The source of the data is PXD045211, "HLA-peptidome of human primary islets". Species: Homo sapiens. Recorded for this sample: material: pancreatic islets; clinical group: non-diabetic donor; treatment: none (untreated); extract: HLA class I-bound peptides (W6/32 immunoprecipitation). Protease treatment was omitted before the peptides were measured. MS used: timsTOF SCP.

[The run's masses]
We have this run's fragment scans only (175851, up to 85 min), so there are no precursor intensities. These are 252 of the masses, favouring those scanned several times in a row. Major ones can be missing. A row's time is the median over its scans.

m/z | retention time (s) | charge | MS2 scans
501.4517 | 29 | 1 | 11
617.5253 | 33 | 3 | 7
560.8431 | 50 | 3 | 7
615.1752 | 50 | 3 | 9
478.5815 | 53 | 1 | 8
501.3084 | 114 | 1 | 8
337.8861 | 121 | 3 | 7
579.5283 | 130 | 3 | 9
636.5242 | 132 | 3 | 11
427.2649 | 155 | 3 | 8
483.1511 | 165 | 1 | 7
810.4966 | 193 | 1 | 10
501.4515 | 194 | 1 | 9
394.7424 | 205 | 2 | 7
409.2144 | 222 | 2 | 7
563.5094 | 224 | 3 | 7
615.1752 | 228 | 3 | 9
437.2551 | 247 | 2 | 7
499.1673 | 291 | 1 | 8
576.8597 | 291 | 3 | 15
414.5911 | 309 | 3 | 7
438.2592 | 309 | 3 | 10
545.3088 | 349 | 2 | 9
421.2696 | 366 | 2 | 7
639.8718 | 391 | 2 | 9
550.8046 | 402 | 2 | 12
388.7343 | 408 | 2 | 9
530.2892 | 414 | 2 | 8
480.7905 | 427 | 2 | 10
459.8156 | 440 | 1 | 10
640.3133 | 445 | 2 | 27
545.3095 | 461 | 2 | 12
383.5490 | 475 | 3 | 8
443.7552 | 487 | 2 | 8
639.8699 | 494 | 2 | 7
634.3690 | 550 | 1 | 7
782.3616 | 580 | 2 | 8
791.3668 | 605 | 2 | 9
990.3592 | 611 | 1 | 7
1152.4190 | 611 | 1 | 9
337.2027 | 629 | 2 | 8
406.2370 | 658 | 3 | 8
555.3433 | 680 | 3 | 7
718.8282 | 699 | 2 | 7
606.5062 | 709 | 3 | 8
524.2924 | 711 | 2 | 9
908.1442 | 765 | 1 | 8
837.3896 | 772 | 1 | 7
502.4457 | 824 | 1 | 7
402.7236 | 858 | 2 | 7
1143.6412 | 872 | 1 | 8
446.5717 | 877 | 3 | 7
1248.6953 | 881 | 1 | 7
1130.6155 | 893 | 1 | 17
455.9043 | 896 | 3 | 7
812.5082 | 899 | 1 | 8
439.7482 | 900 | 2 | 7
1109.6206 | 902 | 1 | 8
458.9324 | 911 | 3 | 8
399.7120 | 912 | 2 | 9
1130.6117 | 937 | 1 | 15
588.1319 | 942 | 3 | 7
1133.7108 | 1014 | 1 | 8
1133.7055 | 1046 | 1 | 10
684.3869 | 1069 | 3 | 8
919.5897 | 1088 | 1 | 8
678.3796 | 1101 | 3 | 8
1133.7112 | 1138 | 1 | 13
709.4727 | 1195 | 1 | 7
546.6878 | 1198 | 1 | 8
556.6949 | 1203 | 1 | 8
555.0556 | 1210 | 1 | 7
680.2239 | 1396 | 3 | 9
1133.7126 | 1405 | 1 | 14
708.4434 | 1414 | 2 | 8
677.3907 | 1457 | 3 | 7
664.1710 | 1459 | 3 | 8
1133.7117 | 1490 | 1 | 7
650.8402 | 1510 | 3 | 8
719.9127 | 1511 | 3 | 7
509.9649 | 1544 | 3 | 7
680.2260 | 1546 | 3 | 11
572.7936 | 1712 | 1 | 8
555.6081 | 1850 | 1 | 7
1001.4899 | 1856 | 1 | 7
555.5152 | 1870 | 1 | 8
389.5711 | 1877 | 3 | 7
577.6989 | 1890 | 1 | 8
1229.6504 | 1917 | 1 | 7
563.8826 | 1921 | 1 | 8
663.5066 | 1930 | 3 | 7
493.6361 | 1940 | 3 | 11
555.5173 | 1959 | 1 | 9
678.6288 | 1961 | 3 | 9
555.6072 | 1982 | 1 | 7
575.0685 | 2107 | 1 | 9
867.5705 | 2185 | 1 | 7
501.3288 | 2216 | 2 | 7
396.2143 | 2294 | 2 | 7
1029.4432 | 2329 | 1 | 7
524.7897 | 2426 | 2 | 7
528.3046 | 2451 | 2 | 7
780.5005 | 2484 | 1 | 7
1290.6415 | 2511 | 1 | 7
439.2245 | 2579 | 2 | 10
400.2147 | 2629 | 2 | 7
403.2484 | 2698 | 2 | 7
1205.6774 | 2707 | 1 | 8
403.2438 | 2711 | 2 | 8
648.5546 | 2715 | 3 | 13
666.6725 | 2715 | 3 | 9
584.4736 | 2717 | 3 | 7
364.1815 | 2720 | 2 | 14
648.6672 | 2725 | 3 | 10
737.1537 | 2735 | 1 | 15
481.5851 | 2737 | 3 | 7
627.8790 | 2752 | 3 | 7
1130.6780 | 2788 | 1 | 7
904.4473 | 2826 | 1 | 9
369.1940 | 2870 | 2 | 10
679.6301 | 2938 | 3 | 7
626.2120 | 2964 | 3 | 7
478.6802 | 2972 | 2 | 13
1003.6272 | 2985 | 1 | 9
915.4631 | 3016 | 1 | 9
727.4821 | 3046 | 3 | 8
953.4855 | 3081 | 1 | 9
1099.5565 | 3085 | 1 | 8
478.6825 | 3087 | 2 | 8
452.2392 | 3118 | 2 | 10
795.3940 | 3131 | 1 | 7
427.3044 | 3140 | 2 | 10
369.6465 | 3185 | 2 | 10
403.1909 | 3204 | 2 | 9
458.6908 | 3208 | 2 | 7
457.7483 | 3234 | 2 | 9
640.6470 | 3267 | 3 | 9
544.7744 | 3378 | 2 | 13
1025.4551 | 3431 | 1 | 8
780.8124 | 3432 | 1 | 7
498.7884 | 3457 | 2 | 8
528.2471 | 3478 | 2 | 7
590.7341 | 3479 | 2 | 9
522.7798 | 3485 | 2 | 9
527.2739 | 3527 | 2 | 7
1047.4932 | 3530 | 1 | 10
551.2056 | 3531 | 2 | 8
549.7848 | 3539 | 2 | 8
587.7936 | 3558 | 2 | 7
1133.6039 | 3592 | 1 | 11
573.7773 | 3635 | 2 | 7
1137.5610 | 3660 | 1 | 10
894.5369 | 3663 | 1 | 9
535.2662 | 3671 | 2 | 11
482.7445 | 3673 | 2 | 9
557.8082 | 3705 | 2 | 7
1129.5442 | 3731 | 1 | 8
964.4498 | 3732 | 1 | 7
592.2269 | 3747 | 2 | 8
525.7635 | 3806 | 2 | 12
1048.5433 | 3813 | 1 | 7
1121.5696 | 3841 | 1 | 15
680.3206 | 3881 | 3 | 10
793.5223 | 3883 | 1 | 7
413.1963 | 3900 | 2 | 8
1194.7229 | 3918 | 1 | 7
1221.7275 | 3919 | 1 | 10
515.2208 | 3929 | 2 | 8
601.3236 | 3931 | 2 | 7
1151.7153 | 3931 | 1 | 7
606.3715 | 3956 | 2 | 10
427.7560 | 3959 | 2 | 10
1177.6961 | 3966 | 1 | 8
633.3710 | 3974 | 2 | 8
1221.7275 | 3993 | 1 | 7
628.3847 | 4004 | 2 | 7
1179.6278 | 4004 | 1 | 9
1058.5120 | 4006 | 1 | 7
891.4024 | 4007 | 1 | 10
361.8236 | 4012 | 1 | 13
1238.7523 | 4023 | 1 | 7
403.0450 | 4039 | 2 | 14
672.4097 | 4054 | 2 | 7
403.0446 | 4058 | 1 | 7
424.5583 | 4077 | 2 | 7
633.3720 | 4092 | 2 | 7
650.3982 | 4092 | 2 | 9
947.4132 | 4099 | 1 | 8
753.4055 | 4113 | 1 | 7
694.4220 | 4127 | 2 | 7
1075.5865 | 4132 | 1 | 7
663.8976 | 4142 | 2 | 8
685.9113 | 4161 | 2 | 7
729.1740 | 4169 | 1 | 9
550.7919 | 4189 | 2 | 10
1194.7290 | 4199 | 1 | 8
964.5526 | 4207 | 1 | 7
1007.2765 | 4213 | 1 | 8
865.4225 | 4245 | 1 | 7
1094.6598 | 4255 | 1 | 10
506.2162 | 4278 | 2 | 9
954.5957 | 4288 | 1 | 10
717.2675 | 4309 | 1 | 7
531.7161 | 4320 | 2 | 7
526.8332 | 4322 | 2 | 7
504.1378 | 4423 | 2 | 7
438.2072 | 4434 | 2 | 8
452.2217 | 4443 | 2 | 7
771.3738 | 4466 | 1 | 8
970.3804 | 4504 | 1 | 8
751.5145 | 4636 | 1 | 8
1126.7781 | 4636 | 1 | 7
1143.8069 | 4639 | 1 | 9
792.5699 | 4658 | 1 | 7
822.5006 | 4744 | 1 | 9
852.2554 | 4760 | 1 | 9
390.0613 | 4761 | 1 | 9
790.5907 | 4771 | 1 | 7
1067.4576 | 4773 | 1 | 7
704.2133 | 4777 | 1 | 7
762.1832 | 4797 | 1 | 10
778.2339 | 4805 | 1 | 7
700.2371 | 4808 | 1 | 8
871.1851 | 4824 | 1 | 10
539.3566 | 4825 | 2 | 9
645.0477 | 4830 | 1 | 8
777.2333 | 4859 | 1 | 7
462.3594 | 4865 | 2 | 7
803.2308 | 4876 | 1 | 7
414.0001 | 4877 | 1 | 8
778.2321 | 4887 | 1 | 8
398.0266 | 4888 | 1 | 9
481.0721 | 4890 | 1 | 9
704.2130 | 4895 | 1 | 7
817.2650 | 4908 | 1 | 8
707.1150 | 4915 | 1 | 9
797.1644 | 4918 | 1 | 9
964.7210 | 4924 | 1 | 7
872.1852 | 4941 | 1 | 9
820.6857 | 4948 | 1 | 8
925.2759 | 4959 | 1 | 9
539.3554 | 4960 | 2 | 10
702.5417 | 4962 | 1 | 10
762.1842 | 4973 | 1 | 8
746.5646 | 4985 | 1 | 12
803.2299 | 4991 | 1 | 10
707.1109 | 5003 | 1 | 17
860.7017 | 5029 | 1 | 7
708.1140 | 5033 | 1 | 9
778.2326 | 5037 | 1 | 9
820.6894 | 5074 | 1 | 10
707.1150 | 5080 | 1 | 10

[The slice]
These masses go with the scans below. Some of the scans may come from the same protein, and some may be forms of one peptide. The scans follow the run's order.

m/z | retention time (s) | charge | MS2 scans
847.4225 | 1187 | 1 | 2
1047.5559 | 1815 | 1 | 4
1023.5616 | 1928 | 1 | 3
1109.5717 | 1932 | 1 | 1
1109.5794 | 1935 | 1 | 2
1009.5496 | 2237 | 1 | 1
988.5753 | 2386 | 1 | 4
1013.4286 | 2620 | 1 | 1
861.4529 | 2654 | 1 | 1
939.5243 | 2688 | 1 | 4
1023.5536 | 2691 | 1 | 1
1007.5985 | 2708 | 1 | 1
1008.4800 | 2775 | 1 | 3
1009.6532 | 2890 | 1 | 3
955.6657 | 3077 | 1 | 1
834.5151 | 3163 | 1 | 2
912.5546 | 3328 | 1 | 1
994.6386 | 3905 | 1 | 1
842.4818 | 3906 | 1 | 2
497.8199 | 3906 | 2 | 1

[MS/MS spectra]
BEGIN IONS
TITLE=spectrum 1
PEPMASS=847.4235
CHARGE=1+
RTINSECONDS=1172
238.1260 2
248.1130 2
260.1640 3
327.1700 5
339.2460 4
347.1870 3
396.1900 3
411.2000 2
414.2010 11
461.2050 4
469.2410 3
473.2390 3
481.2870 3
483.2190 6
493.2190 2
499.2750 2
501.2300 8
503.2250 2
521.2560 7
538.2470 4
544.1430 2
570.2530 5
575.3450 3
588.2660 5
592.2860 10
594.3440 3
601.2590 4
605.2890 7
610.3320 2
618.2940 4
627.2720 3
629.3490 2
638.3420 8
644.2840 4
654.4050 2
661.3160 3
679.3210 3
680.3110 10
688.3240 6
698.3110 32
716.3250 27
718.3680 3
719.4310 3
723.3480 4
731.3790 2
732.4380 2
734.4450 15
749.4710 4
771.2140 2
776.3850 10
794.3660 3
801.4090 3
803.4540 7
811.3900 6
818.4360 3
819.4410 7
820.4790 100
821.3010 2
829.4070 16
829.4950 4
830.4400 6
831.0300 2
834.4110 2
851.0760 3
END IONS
ID: APSASSSQL (prob. 99%)
Source protein: Inactive tyrosine-protein kinase PRAG1 (PRAG1, Q86YV5)
Identified fragments: y2 at 260.1640 | b4 at 327.1700 | y3 at 347.1870 | b5-H2O at 396.1900 | b5 at 414.2010 | a6 at 473.2390 | b6-H2O at 483.2190 | b6 at 501.2300 | y5 at 521.2560 | b7-H2O at 570.2530 | b7 at 588.2660 | y6 at 592.2860 | y7-H2O at 661.3160 | y7 at 679.3210 | a8 at 688.3240 | b8-H2O at 698.3110 | b8 at 716.3250 | y8 at 776.3850 | prec-H2O at 829.4070

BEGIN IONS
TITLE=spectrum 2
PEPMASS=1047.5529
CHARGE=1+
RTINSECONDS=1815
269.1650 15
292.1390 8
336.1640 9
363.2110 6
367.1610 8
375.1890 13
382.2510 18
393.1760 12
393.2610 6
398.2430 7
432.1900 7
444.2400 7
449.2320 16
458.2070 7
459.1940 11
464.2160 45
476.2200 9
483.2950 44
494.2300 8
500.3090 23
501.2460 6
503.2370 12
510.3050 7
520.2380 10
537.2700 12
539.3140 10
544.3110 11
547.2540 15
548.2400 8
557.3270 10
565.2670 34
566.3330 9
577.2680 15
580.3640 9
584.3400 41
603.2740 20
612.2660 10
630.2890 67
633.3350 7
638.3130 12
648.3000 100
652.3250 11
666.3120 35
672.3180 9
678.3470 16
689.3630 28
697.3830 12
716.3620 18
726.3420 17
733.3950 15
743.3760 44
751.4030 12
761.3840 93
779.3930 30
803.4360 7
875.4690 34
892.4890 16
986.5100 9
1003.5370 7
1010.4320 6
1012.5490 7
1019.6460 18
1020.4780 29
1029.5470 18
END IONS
ID: ATYQTTLLH (prob. 99%)
Source protein: Islet cell autoantigen 1 (ICA1, Q05084)
Identified fragments: y2 at 269.1650 | b3 at 336.1640 | y3 at 382.2510 | internal-TYQ at 393.1760 | b4 at 464.2160 | y4 at 483.2950 | internal-TYQT at 494.2300 | a5 at 537.2700 | b5-H2O at 547.2540 | b5-NH3 at 548.2400 | b5 at 565.2670 | y5-H2O at 566.3330 | y5 at 584.3400 | a6 at 638.3130 | b6-H2O at 648.3000 | b6 at 666.3120 | a7 at 751.4030 | b7-H2O at 761.3840 | b7 at 779.3930 | y7 at 875.4690 | b8 at 892.4890 | prec-H2O at 1029.5470

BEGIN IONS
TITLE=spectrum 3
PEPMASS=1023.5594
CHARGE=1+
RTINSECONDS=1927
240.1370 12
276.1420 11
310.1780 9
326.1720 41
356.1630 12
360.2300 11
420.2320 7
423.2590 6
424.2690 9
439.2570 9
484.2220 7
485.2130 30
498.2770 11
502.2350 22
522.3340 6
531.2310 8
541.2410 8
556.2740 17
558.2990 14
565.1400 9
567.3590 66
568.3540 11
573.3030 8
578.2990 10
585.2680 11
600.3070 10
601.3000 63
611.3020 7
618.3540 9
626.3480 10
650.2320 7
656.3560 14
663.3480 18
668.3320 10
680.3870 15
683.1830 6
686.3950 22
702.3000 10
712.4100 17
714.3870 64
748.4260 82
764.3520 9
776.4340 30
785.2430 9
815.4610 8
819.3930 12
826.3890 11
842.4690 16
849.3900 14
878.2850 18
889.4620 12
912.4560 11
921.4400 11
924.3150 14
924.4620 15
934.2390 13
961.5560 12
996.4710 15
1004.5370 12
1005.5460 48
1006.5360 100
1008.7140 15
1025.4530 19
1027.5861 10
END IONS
ID: QFPEVIKY (prob. 98%)
Source protein: Bromodomain adjacent to zinc finger domain protein 2A (BAZ2A, Q9UIF9)
Identified fragments: b2 at 276.1420 | y2 at 310.1780 | internal-PEV at 326.1720 | y3 at 423.2590 | internal-PEVI at 439.2570 | b4-H2O at 484.2220 | b4-NH3 at 485.2130 | b4 at 502.2350 | y4 at 522.3340 | internal-PEVIK at 567.3590 | internal-PEVIK isotope at 568.3540 | a5 at 573.3030 | b5 at 601.3000 | a6 at 686.3950 | b6 at 714.3870 | y6 at 748.4260 | b7 at 842.4690 | prec-H2O at 1005.5460 | prec-NH3 at 1006.5360

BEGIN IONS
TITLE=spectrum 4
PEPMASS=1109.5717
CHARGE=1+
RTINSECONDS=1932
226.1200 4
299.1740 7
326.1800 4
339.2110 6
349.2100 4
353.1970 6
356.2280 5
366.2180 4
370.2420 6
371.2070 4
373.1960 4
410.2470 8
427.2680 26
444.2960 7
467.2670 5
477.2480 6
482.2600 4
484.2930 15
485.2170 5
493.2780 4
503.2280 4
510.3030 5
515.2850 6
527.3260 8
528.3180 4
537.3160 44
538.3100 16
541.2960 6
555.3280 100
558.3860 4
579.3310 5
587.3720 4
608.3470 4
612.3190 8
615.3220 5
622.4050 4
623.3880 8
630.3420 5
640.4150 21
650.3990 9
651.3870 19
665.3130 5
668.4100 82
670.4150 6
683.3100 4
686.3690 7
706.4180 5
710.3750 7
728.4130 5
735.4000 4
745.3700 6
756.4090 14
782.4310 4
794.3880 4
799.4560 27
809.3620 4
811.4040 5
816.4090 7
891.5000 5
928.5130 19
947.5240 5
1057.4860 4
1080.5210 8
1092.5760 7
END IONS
ID: ALNKQIMEY (prob. 99%)
Source protein: Putative ribosome-binding factor A, mitochondrial (RBFA, Q8N0V3)
Identified fragments: b3 at 299.1740 | internal-LNK at 356.2280 | internal-KQI at 370.2420 | internal-NKQ at 371.2070 | internal-QIM at 373.1960 | b4-NH3 at 410.2470 | b4 at 427.2680 | internal-LNKQ at 484.2930 | a5 at 527.3260 | b5-H2O at 537.3160 | b5-NH3 at 538.3100 | b5 at 555.3280 | a6 at 640.4150 | b6-H2O at 650.3990 | b6-NH3 at 651.3870 | b6 at 668.4100 | y5 at 683.3100 | b7-NH3 at 782.4310 | y6-NH3 at 794.3880 | b7 at 799.4560 | y6 at 811.4040 | b8 at 928.5130

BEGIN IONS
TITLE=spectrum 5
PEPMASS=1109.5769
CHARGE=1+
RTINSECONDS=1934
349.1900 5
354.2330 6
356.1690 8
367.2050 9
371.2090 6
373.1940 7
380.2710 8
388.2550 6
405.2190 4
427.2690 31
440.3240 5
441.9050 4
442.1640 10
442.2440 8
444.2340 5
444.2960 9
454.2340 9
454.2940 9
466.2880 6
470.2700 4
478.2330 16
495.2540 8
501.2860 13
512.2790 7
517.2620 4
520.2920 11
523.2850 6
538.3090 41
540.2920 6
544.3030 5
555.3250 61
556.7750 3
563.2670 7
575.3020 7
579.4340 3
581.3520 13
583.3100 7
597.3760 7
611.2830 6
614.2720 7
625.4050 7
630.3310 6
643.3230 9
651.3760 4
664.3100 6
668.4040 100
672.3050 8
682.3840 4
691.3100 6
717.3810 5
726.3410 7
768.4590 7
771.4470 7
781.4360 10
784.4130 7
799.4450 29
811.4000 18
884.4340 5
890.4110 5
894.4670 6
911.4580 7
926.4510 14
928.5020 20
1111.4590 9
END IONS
The same precursor as scan 4 and at about the same time. Recurring here: that scan's b4, b5, b6, b7, b8 and y6.
ID: ALNKQIMEY (prob. 99%)
Source protein: Putative ribosome-binding factor A, mitochondrial (RBFA, Q8N0V3)
Identified fragments: internal-NKQ at 371.2090 | internal-QIM at 373.1940 | b4 at 427.2690 | y3 at 442.1640 | internal-KQIM at 501.2860 | b5-NH3 at 538.3090 | b5 at 555.3250 | b6-NH3 at 651.3760 | b6 at 668.4040 | a7 at 771.4470 | b7-H2O at 781.4360 | b7 at 799.4450 | y6 at 811.4000 | b8-NH3 at 911.4580 | b8 at 928.5020

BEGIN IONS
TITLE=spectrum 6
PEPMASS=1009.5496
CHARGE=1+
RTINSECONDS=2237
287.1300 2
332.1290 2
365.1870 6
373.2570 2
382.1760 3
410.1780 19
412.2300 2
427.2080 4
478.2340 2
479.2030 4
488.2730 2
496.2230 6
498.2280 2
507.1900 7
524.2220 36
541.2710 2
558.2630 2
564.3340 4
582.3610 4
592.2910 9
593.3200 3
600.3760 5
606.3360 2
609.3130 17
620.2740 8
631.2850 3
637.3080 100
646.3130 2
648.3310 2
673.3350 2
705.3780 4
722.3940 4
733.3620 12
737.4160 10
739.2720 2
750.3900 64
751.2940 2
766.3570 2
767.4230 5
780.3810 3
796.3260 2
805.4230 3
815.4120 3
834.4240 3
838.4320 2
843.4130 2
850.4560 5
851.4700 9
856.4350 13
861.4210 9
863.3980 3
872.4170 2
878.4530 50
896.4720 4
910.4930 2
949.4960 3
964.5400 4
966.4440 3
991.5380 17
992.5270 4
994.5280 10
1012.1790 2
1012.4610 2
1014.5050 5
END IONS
ID: SANHNILQI (prob. 99%)
Source protein: Probable ATP-dependent RNA helicase DDX5 (DDX5, P17844) (or a close relative)
Identified fragments: b4 at 410.1780 | a5 at 496.2230 | b5-NH3 at 507.1900 | b5 at 524.2220 | y5 at 600.3760 | a6 at 609.3130 | b6-NH3 at 620.2740 | b6 at 637.3080 | a7 at 722.3940 | b7-NH3 at 733.3620 | y6 at 737.4160 | b7 at 750.3900 | a8 at 850.4560 | y7 at 851.4700 | b8-NH3 at 861.4210 | b8 at 878.4530 | prec-H2O at 991.5380 | prec-NH3 at 992.5270

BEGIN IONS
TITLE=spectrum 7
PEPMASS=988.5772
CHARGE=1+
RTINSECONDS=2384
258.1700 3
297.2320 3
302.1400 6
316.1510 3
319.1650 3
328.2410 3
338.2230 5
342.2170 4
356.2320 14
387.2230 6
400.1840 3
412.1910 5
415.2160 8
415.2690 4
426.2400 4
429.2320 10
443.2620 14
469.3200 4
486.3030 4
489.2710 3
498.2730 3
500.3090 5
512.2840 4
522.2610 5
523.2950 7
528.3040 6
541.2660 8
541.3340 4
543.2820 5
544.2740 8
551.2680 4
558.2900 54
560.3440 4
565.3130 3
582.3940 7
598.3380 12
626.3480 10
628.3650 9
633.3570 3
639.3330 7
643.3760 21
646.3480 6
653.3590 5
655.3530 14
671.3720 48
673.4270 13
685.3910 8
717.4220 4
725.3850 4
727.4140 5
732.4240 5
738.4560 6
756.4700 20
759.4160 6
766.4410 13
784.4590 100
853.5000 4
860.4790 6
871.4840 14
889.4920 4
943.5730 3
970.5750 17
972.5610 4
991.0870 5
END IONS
ID: KQVSDLISV (prob. 99%)
Source protein: Probable ATP-dependent RNA helicase DDX5 (DDX5, P17844)
Identified fragments: internal-VSD at 302.1400 | internal-SDL at 316.1510 | a3 at 328.2410 | b3 at 356.2320 | internal-VSDL at 415.2160 | a4 at 415.2690 | b4-NH3 at 426.2400 | internal-SDLI at 429.2320 | b4 at 443.2620 | y5-H2O at 528.3040 | b5-NH3 at 541.2660 | b5 at 558.2900 | y6 at 633.3570 | a6 at 643.3760 | b6-H2O at 653.3590 | b6 at 671.3720 | y7 at 732.4240 | a7 at 756.4700 | b7-H2O at 766.4410 | b7 at 784.4590 | b8-H2O at 853.5000 | y8 at 860.4790 | b8 at 871.4840 | prec-H2O at 970.5750

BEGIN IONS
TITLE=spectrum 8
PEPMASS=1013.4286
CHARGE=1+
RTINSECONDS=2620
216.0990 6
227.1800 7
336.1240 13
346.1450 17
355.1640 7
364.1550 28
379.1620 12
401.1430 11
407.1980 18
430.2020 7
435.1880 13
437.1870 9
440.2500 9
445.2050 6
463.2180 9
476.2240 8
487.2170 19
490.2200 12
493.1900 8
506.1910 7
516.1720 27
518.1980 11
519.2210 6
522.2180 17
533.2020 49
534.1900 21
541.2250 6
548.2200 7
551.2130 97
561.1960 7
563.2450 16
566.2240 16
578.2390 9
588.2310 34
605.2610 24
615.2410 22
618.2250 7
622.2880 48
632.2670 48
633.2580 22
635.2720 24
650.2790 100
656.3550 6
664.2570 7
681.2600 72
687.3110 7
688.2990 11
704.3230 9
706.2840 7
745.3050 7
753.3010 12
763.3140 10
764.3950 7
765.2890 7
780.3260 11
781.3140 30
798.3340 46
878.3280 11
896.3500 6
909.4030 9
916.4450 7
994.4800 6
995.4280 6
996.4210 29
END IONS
ID: SQYGDVMDV (prob. 99%)
Source protein: TAR DNA-binding protein 43 (TARDBP, Q13148)
Identified fragments: b2 at 216.0990 | internal-YGD at 336.1240 | y3-H2O at 346.1450 | y3 at 364.1550 | b3 at 379.1620 | internal-YGDV at 435.1880 | y4-H2O at 445.2050 | y4 at 463.2180 | b5-H2O at 533.2020 | b5-NH3 at 534.1900 | b5 at 551.2130 | y5 at 578.2390 | a6 at 622.2880 | b6-H2O at 632.2670 | b6-NH3 at 633.2580 | y6 at 635.2720 | b6 at 650.2790 | b7-H2O at 763.3140 | y7-H2O at 780.3260 | b7 at 781.3140 | y7 at 798.3340 | b8-H2O at 878.3280 | b8 at 896.3500 | prec-H2O at 995.4280

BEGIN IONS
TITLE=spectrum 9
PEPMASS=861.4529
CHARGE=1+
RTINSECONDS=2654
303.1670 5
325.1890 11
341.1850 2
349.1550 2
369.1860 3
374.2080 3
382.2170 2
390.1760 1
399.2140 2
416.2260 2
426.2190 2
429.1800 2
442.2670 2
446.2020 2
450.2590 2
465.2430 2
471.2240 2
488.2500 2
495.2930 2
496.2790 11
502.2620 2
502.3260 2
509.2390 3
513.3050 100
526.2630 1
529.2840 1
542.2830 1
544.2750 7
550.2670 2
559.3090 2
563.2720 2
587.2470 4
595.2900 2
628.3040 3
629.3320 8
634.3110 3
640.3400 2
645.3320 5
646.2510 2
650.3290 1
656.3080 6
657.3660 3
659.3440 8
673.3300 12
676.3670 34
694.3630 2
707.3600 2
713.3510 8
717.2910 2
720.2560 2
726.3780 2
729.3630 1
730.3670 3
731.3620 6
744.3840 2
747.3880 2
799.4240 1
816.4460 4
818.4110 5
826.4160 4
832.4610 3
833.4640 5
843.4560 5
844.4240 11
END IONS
ID: GQYPLNGI (prob. 99%)
Source protein: Bromodomain adjacent to zinc finger domain protein 2A (BAZ2A, Q9UIF9)
Identified fragments: y3 at 303.1670 | internal-PLN at 325.1890 | b3 at 349.1550 | internal-YPL at 374.2080 | y4-NH3 at 399.2140 | b4-NH3 at 429.1800 | b4 at 446.2020 | internal-YPLN at 488.2500 | y5-NH3 at 496.2790 | internal-QYPL at 502.2620 | y5 at 513.3050 | a6 at 645.3320 | b6-NH3 at 656.3080 | y6-NH3 at 659.3440 | b6 at 673.3300 | y6 at 676.3670 | b7 at 730.3670 | prec-H2O at 843.4560 | prec-NH3 at 844.4240

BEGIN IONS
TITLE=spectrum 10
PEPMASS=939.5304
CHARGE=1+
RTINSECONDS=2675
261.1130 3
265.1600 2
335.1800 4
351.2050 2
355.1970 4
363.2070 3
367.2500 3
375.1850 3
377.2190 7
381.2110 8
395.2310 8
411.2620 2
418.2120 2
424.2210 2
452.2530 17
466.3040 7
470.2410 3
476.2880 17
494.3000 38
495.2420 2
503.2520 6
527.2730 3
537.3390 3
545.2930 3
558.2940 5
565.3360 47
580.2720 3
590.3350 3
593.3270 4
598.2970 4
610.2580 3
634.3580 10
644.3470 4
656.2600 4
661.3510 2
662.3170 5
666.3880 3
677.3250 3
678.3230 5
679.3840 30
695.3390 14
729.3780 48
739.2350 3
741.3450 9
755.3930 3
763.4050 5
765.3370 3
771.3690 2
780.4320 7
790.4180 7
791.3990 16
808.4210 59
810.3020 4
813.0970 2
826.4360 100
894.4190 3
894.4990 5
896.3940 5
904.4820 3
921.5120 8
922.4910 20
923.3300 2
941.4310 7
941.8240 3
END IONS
ID: LPPSVANEL (prob. 99%)
Source protein: Guanylate cyclase soluble subunit beta-1 (GUCY1B1, Q02153)
Identified fragments: internal-PSVA at 355.1970 | y3 at 375.1850 | b4-H2O at 377.2190 | internal-PPSV at 381.2110 | b4 at 395.2310 | internal-PPSVA at 452.2530 | a5 at 466.3040 | b5-H2O at 476.2880 | b5 at 494.3000 | a6 at 537.3390 | y5 at 545.2930 | b6 at 565.3360 | b7 at 679.3840 | y7 at 729.3780 | a8 at 780.4320 | b8-H2O at 790.4180 | b8-NH3 at 791.3990 | b8 at 808.4210 | y8 at 826.4360 | prec-H2O at 921.5120 | prec-NH3 at 922.4910

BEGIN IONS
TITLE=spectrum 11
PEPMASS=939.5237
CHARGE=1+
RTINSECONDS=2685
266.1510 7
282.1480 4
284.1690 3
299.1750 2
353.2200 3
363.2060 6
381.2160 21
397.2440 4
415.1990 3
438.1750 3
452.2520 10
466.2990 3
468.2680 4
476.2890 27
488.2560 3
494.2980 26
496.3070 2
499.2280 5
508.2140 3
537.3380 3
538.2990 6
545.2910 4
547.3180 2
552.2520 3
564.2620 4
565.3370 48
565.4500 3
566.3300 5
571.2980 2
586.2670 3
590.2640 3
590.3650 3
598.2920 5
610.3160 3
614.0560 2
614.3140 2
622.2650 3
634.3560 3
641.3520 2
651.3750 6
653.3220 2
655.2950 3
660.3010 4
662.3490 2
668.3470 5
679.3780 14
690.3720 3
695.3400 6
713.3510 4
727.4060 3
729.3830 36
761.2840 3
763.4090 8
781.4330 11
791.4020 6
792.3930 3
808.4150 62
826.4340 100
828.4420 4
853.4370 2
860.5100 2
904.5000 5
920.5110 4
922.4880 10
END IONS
The same precursor as scan 10 and at about the same time. The peaks in common include scan 10's b5, b6, b7, b8, y5, y7 and y8.
ID: LPPSVANEL (prob. 99%)
Source protein: Guanylate cyclase soluble subunit beta-1 (GUCY1B1, Q02153)
Identified fragments: internal-PPS at 282.1480 | internal-PPSV at 381.2160 | internal-PPSVA at 452.2520 | a5 at 466.2990 | b5-H2O at 476.2890 | b5 at 494.2980 | a6 at 537.3380 | y5 at 545.2910 | b6-H2O at 547.3180 | b6 at 565.3370 | internal-PSVANE at 598.2920 | y6-H2O at 614.3140 | a7 at 651.3750 | b7-NH3 at 662.3490 | b7 at 679.3780 | y7 at 729.3830 | b8-NH3 at 791.4020 | b8-NH3 isotope at 792.3930 | b8 at 808.4150 | y8 at 826.4340 | prec-NH3 at 922.4880

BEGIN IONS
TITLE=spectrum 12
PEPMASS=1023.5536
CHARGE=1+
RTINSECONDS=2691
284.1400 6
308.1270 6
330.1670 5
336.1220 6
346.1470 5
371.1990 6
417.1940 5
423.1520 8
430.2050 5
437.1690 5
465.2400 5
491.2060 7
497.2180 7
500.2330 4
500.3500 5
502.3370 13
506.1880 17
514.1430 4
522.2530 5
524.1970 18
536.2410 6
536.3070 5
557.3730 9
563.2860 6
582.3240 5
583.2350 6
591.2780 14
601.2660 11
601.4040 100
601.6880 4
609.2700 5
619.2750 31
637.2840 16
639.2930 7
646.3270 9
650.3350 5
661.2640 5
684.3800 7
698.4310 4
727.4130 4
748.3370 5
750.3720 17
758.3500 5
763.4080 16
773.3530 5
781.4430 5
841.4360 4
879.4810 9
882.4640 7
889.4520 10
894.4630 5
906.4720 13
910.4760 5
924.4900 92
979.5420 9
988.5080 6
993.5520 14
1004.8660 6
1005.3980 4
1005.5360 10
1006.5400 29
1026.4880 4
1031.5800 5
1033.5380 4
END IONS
ID: SGYDTILRV (prob. 99%)
Source protein: Guanylate cyclase soluble subunit beta-1 (GUCY1B1, Q02153)
Identified fragments: b3 at 308.1270 | internal-DTI at 330.1670 | internal-GYD at 336.1220 | b4 at 423.1520 | internal-GYDT at 437.1690 | y4 at 500.3500 | b5-H2O at 506.1880 | b5 at 524.1970 | y5 at 601.4040 | b6-H2O at 619.2750 | b6 at 637.2840 | y6-H2O at 698.4310 | b7 at 750.3720 | y7 at 879.4810 | b8-NH3 at 889.4520 | b8 at 906.4720 | prec-H2O at 1005.5360 | prec-NH3 at 1006.5400

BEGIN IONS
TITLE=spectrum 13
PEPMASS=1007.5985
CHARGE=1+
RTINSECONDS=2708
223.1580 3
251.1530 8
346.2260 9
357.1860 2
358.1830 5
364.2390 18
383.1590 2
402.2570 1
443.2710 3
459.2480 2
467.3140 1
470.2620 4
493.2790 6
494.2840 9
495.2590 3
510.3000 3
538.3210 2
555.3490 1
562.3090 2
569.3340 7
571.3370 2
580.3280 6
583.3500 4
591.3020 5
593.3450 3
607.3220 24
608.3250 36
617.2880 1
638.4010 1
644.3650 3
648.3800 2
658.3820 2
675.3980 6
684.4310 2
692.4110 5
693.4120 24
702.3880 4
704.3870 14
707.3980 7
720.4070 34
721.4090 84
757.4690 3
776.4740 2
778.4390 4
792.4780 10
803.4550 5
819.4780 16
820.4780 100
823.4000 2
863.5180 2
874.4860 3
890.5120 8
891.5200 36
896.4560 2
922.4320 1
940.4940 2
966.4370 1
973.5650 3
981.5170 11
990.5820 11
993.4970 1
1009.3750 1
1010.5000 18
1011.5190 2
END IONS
ID: HIIENIVAV (prob. 99%)
Source protein: Ribosomal L1 domain-containing protein 1 (RSL1D1, O76021)
Identified fragments: a2 at 223.1580 | b2 at 251.1530 | b3 at 364.2390 | internal-IIEN at 470.2620 | b4 at 493.2790 | b5 at 607.3220 | y6 at 644.3650 | a6 at 692.4110 | b6-H2O at 702.3880 | b6 at 720.4070 | b7 at 819.4780 | b8 at 890.5120

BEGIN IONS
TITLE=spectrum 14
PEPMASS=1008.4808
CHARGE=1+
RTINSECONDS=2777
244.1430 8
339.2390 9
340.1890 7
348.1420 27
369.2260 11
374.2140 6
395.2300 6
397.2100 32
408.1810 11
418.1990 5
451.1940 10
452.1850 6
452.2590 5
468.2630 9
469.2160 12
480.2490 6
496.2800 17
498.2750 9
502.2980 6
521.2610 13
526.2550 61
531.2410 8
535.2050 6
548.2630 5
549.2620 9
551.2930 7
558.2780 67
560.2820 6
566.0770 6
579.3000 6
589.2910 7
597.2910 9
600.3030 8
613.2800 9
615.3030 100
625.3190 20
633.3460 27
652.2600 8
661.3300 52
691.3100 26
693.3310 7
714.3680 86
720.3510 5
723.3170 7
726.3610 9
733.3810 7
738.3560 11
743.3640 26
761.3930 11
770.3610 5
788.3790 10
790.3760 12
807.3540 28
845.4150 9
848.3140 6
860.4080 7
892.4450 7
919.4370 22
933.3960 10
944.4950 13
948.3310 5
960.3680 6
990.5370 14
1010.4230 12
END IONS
ID: YMVGPIEEA (prob. 99%)
Source protein: ATP synthase F(1) complex subunit beta, mitochondrial (ATP5F1B, P06576)
Identified fragments: internal-PIE at 340.1890 | y3 at 348.1420 | internal-GPIE at 397.2100 | b4 at 451.1940 | b5 at 548.2630 | y5 at 558.2780 | y6-H2O at 597.2910 | y6 at 615.3030 | a6 at 633.3460 | b6 at 661.3300 | y7 at 714.3680 | b7 at 790.3760 | y8 at 845.4150 | b8 at 919.4370

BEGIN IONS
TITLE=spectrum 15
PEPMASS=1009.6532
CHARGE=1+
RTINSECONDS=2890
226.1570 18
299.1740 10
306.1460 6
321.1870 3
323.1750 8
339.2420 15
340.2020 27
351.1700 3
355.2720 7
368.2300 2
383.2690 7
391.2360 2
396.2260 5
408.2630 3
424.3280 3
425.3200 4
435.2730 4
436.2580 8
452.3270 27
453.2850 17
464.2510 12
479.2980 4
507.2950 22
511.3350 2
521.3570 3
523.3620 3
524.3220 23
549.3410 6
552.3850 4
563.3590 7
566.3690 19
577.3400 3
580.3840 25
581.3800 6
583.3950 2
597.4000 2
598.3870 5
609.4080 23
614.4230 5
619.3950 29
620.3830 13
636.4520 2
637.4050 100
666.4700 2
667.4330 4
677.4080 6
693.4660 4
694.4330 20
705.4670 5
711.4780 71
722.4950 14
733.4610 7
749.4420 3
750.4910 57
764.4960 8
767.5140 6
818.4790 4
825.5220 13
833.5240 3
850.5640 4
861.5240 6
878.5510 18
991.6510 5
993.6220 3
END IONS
ID: AINPKLLQL (prob. 99%)
Source protein: Probable ATP-dependent RNA helicase DDX5 (DDX5, P17844)
Identified fragments: internal-PK at 226.1570 | b3 at 299.1740 | internal-PKL at 339.2420 | internal-NPK at 340.2020 | internal-KLL at 355.2720 | a4 at 368.2300 | b4 at 396.2260 | internal-PKLL at 452.3270 | internal-INPK at 453.2850 | b5-NH3 at 507.2950 | b5 at 524.3220 | internal-PKLLQ at 580.3840 | internal-PKLLQ isotope at 581.3800 | y5-NH3 at 597.4000 | a6 at 609.4080 | y5 at 614.4230 | b6-H2O at 619.3950 | b6-NH3 at 620.3830 | b6 at 637.4050 | y6 at 711.4780 | a7 at 722.4950 | b7-NH3 at 733.4610 | b7 at 750.4910 | y7 at 825.5220 | a8 at 850.5640 | b8-NH3 at 861.5240 | b8 at 878.5510

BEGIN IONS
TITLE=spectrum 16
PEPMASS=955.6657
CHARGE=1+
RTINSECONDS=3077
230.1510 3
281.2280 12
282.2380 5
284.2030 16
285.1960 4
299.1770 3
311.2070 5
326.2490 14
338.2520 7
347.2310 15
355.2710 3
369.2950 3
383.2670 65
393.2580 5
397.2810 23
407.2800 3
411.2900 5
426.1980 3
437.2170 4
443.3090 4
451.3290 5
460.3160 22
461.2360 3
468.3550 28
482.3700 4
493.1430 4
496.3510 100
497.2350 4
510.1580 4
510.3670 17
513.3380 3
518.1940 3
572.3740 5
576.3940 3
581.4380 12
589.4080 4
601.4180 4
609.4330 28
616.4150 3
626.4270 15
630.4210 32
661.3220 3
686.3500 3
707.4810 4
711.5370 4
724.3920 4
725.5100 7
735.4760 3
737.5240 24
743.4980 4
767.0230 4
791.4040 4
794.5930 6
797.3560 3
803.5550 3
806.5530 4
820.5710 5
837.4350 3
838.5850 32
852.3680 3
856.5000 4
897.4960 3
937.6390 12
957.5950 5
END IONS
ID: IVIGIIKTV (prob. 99%)
Source protein: Guanylate cyclase soluble subunit beta-1 (GUCY1B1, Q02153)
Identified fragments: internal-KT at 230.1510 | internal-IGI at 284.2030 | b3 at 326.2490 | y3 at 347.2310 | a4 at 355.2710 | b4 at 383.2670 | internal-IGII at 397.2810 | y4 at 460.3160 | a5 at 468.3550 | b5 at 496.3510 | a6 at 581.4380 | b6 at 609.4330 | y6 at 630.4210 | y7-H2O at 725.5100 | b7 at 737.5240 | y7 at 743.4980 | b8-H2O at 820.5710 | b8 at 838.5850 | prec-H2O at 937.6390

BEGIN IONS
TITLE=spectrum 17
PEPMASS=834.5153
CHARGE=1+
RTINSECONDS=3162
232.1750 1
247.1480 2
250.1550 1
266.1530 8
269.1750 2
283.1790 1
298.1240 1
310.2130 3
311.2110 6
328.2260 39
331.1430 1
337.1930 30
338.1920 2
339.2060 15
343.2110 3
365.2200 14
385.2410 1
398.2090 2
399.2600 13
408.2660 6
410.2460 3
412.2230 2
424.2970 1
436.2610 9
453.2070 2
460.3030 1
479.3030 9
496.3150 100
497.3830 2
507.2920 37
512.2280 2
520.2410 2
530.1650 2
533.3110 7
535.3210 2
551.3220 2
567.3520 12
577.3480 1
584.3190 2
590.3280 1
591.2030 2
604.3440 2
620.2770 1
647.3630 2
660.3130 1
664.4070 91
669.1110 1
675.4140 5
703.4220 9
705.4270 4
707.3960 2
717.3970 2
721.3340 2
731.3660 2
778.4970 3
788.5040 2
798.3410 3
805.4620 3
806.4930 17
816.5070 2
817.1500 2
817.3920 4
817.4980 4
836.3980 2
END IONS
ID: GLPAPAPVI (prob. 99%)
Source protein: Histone-lysine N-methyltransferase KMT5B (KMT5B, Q4FZB7)
Identified fragments: internal-PAP at 266.1530 | y3-H2O at 310.2130 | a4 at 311.2110 | y3 at 328.2260 | internal-PAPA at 337.1930 | internal-PAPA isotope at 338.1920 | b4 at 339.2060 | internal-PAPV at 365.2200 | y4 at 399.2600 | a5 at 408.2660 | b5 at 436.2610 | a6 at 479.3030 | y5 at 496.3150 | b6 at 507.2920 | internal-PAPAPV at 533.3110 | y6 at 567.3520 | b7 at 604.3440 | y7 at 664.4070 | a8 at 675.4140 | b8 at 703.4220 | prec-H2O at 816.5070 | prec-NH3 at 817.4980

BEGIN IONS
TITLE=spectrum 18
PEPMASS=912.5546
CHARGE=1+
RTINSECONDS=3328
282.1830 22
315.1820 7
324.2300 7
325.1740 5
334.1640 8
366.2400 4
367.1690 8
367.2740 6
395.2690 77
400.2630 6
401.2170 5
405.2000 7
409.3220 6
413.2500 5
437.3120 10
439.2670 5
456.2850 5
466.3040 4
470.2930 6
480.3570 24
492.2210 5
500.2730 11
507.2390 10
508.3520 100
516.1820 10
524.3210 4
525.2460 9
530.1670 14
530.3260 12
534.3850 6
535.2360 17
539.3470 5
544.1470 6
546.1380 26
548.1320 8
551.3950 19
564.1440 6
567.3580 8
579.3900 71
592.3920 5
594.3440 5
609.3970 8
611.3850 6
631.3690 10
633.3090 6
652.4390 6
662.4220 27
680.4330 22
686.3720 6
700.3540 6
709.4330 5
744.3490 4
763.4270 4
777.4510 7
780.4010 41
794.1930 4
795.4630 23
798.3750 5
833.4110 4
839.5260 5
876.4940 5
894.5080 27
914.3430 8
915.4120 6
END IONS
ID: APILIATDV (prob. 99%)
Source protein: Probable ATP-dependent RNA helicase DDX5 (DDX5, P17844) (or a close relative)
Identified fragments: b3 at 282.1830 | internal-PIL at 324.2300 | y3 at 334.1640 | a4 at 367.2740 | b4 at 395.2690 | y4 at 405.2000 | internal-PILI at 437.3120 | a5 at 480.3570 | y5-H2O at 500.2730 | b5 at 508.3520 | a6 at 551.3950 | b6 at 579.3900 | internal-PILIAT at 609.3970 | y6 at 631.3690 | a7 at 652.4390 | b7-H2O at 662.4220 | b7 at 680.4330 | b8-H2O at 777.4510 | b8 at 795.4630

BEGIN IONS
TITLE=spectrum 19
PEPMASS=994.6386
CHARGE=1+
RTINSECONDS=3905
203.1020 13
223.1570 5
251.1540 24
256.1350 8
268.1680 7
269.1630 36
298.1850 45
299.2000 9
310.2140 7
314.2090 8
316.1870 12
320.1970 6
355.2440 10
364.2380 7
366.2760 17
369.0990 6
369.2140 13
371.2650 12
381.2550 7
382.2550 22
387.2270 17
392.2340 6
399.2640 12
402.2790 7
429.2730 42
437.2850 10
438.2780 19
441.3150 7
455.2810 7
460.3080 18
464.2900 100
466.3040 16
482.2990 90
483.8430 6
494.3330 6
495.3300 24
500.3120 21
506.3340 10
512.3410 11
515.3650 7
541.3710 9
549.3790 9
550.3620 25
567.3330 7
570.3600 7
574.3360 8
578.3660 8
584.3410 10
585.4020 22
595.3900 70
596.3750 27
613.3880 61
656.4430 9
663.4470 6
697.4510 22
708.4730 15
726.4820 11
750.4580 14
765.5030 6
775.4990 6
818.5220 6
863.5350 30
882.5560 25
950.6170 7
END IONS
ID: AILTTLIHL (prob. 50%); else ALITTILHL (prob. 50%)
Source protein: Importin-11 (IPO11, Q9UI26) (or a close relative)
Identified fragments for the leading candidate: internal-TT at 203.1020 | y2-H2O at 251.1540 | y2 at 269.1630 | internal-LTT at 316.1870 | y3-H2O at 364.2380 | a4 at 371.2650 | b4-H2O at 381.2550 | y3 at 382.2550 | b4 at 399.2640 | internal-ILTT at 429.2730 | b5-H2O at 482.2990 | y4 at 495.3300 | b5 at 500.3120 | y5-H2O at 578.3660 | a6 at 585.4020 | b6-H2O at 595.3900 | y5 at 596.3750 | b6 at 613.3880 | y6 at 697.4510 | b7-H2O at 708.4730 | b7 at 726.4820 | b8 at 863.5350

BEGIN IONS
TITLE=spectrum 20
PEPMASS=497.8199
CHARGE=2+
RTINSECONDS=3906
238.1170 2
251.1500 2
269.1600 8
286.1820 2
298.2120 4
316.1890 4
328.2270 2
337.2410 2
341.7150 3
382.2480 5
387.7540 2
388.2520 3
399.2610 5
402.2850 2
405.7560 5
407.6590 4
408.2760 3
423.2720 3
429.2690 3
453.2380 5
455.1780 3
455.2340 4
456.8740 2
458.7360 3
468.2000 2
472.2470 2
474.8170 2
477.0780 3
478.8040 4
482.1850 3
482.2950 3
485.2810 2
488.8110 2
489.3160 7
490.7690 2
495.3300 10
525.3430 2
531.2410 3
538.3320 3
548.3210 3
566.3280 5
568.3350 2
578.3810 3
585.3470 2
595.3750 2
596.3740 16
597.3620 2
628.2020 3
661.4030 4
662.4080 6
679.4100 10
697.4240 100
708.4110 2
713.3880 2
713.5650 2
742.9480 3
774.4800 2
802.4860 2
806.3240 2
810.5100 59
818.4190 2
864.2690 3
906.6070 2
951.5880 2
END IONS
ID: AILTTLIHL (prob. 50%); else ALITTILHL (prob. 50%)
Source protein: Importin-11 (IPO11, Q9UI26) (or a close relative)
Identified fragments for the leading candidate: y2-H2O at 251.1500 | y2 at 269.1600 | b3 at 298.2120 | internal-LTT at 316.1890 | internal-ILT at 328.2270 | y3 at 382.2480 | b4 at 399.2610 | y7++ at 405.7560 | b8-H2O++ at 423.2720 | internal-ILTT at 429.2690 | b5-H2O at 482.2950 | prec-H2O++ at 488.8110 | y4 at 495.3300 | b6-H2O at 595.3750 | y5 at 596.3740 | y6-H2O at 679.4100 | y6 at 697.4240 | y7 at 810.5100

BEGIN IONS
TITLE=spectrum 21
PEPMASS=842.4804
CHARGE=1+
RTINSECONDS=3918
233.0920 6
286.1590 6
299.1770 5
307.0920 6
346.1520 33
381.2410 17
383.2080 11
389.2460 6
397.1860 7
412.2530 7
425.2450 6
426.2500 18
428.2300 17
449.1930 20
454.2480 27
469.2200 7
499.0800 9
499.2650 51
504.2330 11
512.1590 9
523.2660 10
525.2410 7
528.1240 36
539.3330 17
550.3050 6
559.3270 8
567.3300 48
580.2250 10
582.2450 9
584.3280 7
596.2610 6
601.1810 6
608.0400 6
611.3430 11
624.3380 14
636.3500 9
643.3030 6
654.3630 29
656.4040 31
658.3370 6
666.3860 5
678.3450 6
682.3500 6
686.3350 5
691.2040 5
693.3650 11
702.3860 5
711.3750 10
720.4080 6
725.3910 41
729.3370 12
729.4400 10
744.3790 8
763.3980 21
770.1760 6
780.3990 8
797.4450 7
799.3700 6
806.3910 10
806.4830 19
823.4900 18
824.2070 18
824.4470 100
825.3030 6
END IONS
ID: WPVALSGL (prob. 98%)
Source protein: Probable ATP-dependent RNA helicase DDX5 (DDX5, P17844)
Identified fragments: b3 at 383.2080 | y4 at 389.2460 | a4 at 426.2500 | b4 at 454.2480 | a5 at 539.3330 | y6 at 559.3270 | b5 at 567.3300 | b6-H2O at 636.3500 | b6 at 654.3630 | y7 at 656.4040 | b7-H2O at 693.3650 | b7 at 711.3750 | prec-H2O at 824.4470

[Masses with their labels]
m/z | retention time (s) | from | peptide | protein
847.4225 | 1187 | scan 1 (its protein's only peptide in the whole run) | APSASSSQL | PRAG1 (rests on one peptide)
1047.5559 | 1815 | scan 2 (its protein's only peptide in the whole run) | ATYQTTLLH | ICA1 (rests on one peptide)
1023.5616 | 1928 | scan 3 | QFPEVIKY | BAZ2A
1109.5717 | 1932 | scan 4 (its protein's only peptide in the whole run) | ALNKQIMEY | RBFA (rests on one peptide)
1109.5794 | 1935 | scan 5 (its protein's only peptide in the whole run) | ALNKQIMEY | RBFA (rests on one peptide)
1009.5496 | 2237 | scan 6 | SANHNILQI | DDX5 (or a close relative)
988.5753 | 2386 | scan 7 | KQVSDLISV | DDX5
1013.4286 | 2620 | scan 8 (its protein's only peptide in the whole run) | SQYGDVMDV | TARDBP (rests on one peptide)
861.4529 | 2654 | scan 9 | GQYPLNGI | BAZ2A
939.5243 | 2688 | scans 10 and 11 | LPPSVANEL | GUCY1B1
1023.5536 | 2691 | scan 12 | SGYDTILRV | GUCY1B1
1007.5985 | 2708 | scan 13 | HIIENIVAV | RSL1D1
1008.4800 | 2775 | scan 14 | YMVGPIEEA | ATP5F1B
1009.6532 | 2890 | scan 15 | AINPKLLQL | DDX5
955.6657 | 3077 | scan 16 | IVIGIIKTV | GUCY1B1
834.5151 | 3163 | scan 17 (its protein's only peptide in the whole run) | GLPAPAPVI | KMT5B (rests on one peptide)
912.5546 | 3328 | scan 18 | APILIATDV | DDX5 (or a close relative)
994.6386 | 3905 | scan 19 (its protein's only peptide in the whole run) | AILTTLIHL (I or L uncertain) | IPO11 (or a close relative) (rests on one peptide)
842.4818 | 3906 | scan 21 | WPVALSGL | DDX5
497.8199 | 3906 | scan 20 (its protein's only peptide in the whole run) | AILTTLIHL (I or L uncertain) | IPO11 (or a close relative) (rests on one peptide)

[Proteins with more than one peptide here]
- Scans 3 and 9: 2 peptides of Bromodomain adjacent to zinc finger domain protein 2A (BAZ2A, Q9UIF9). These scans cover residues 119-126 and 589-596 of its 1905 residues.
- Scans 6, 7, 15, 18 and 21: 5 peptides of Probable ATP-dependent RNA helicase DDX5 (DDX5, P17844). These scans cover residues 125-132, 308-316, 392-400, 451-459 and 466-474 of its 614 residues. 2 of the peptides could also come from a close relative.
- Scans 10, 11, 12 and 16: 3 peptides of Guanylate cyclase soluble subunit beta-1 (GUCY1B1, Q02153). These scans cover residues 81-89, 145-153 and 398-406 of its 619 residues.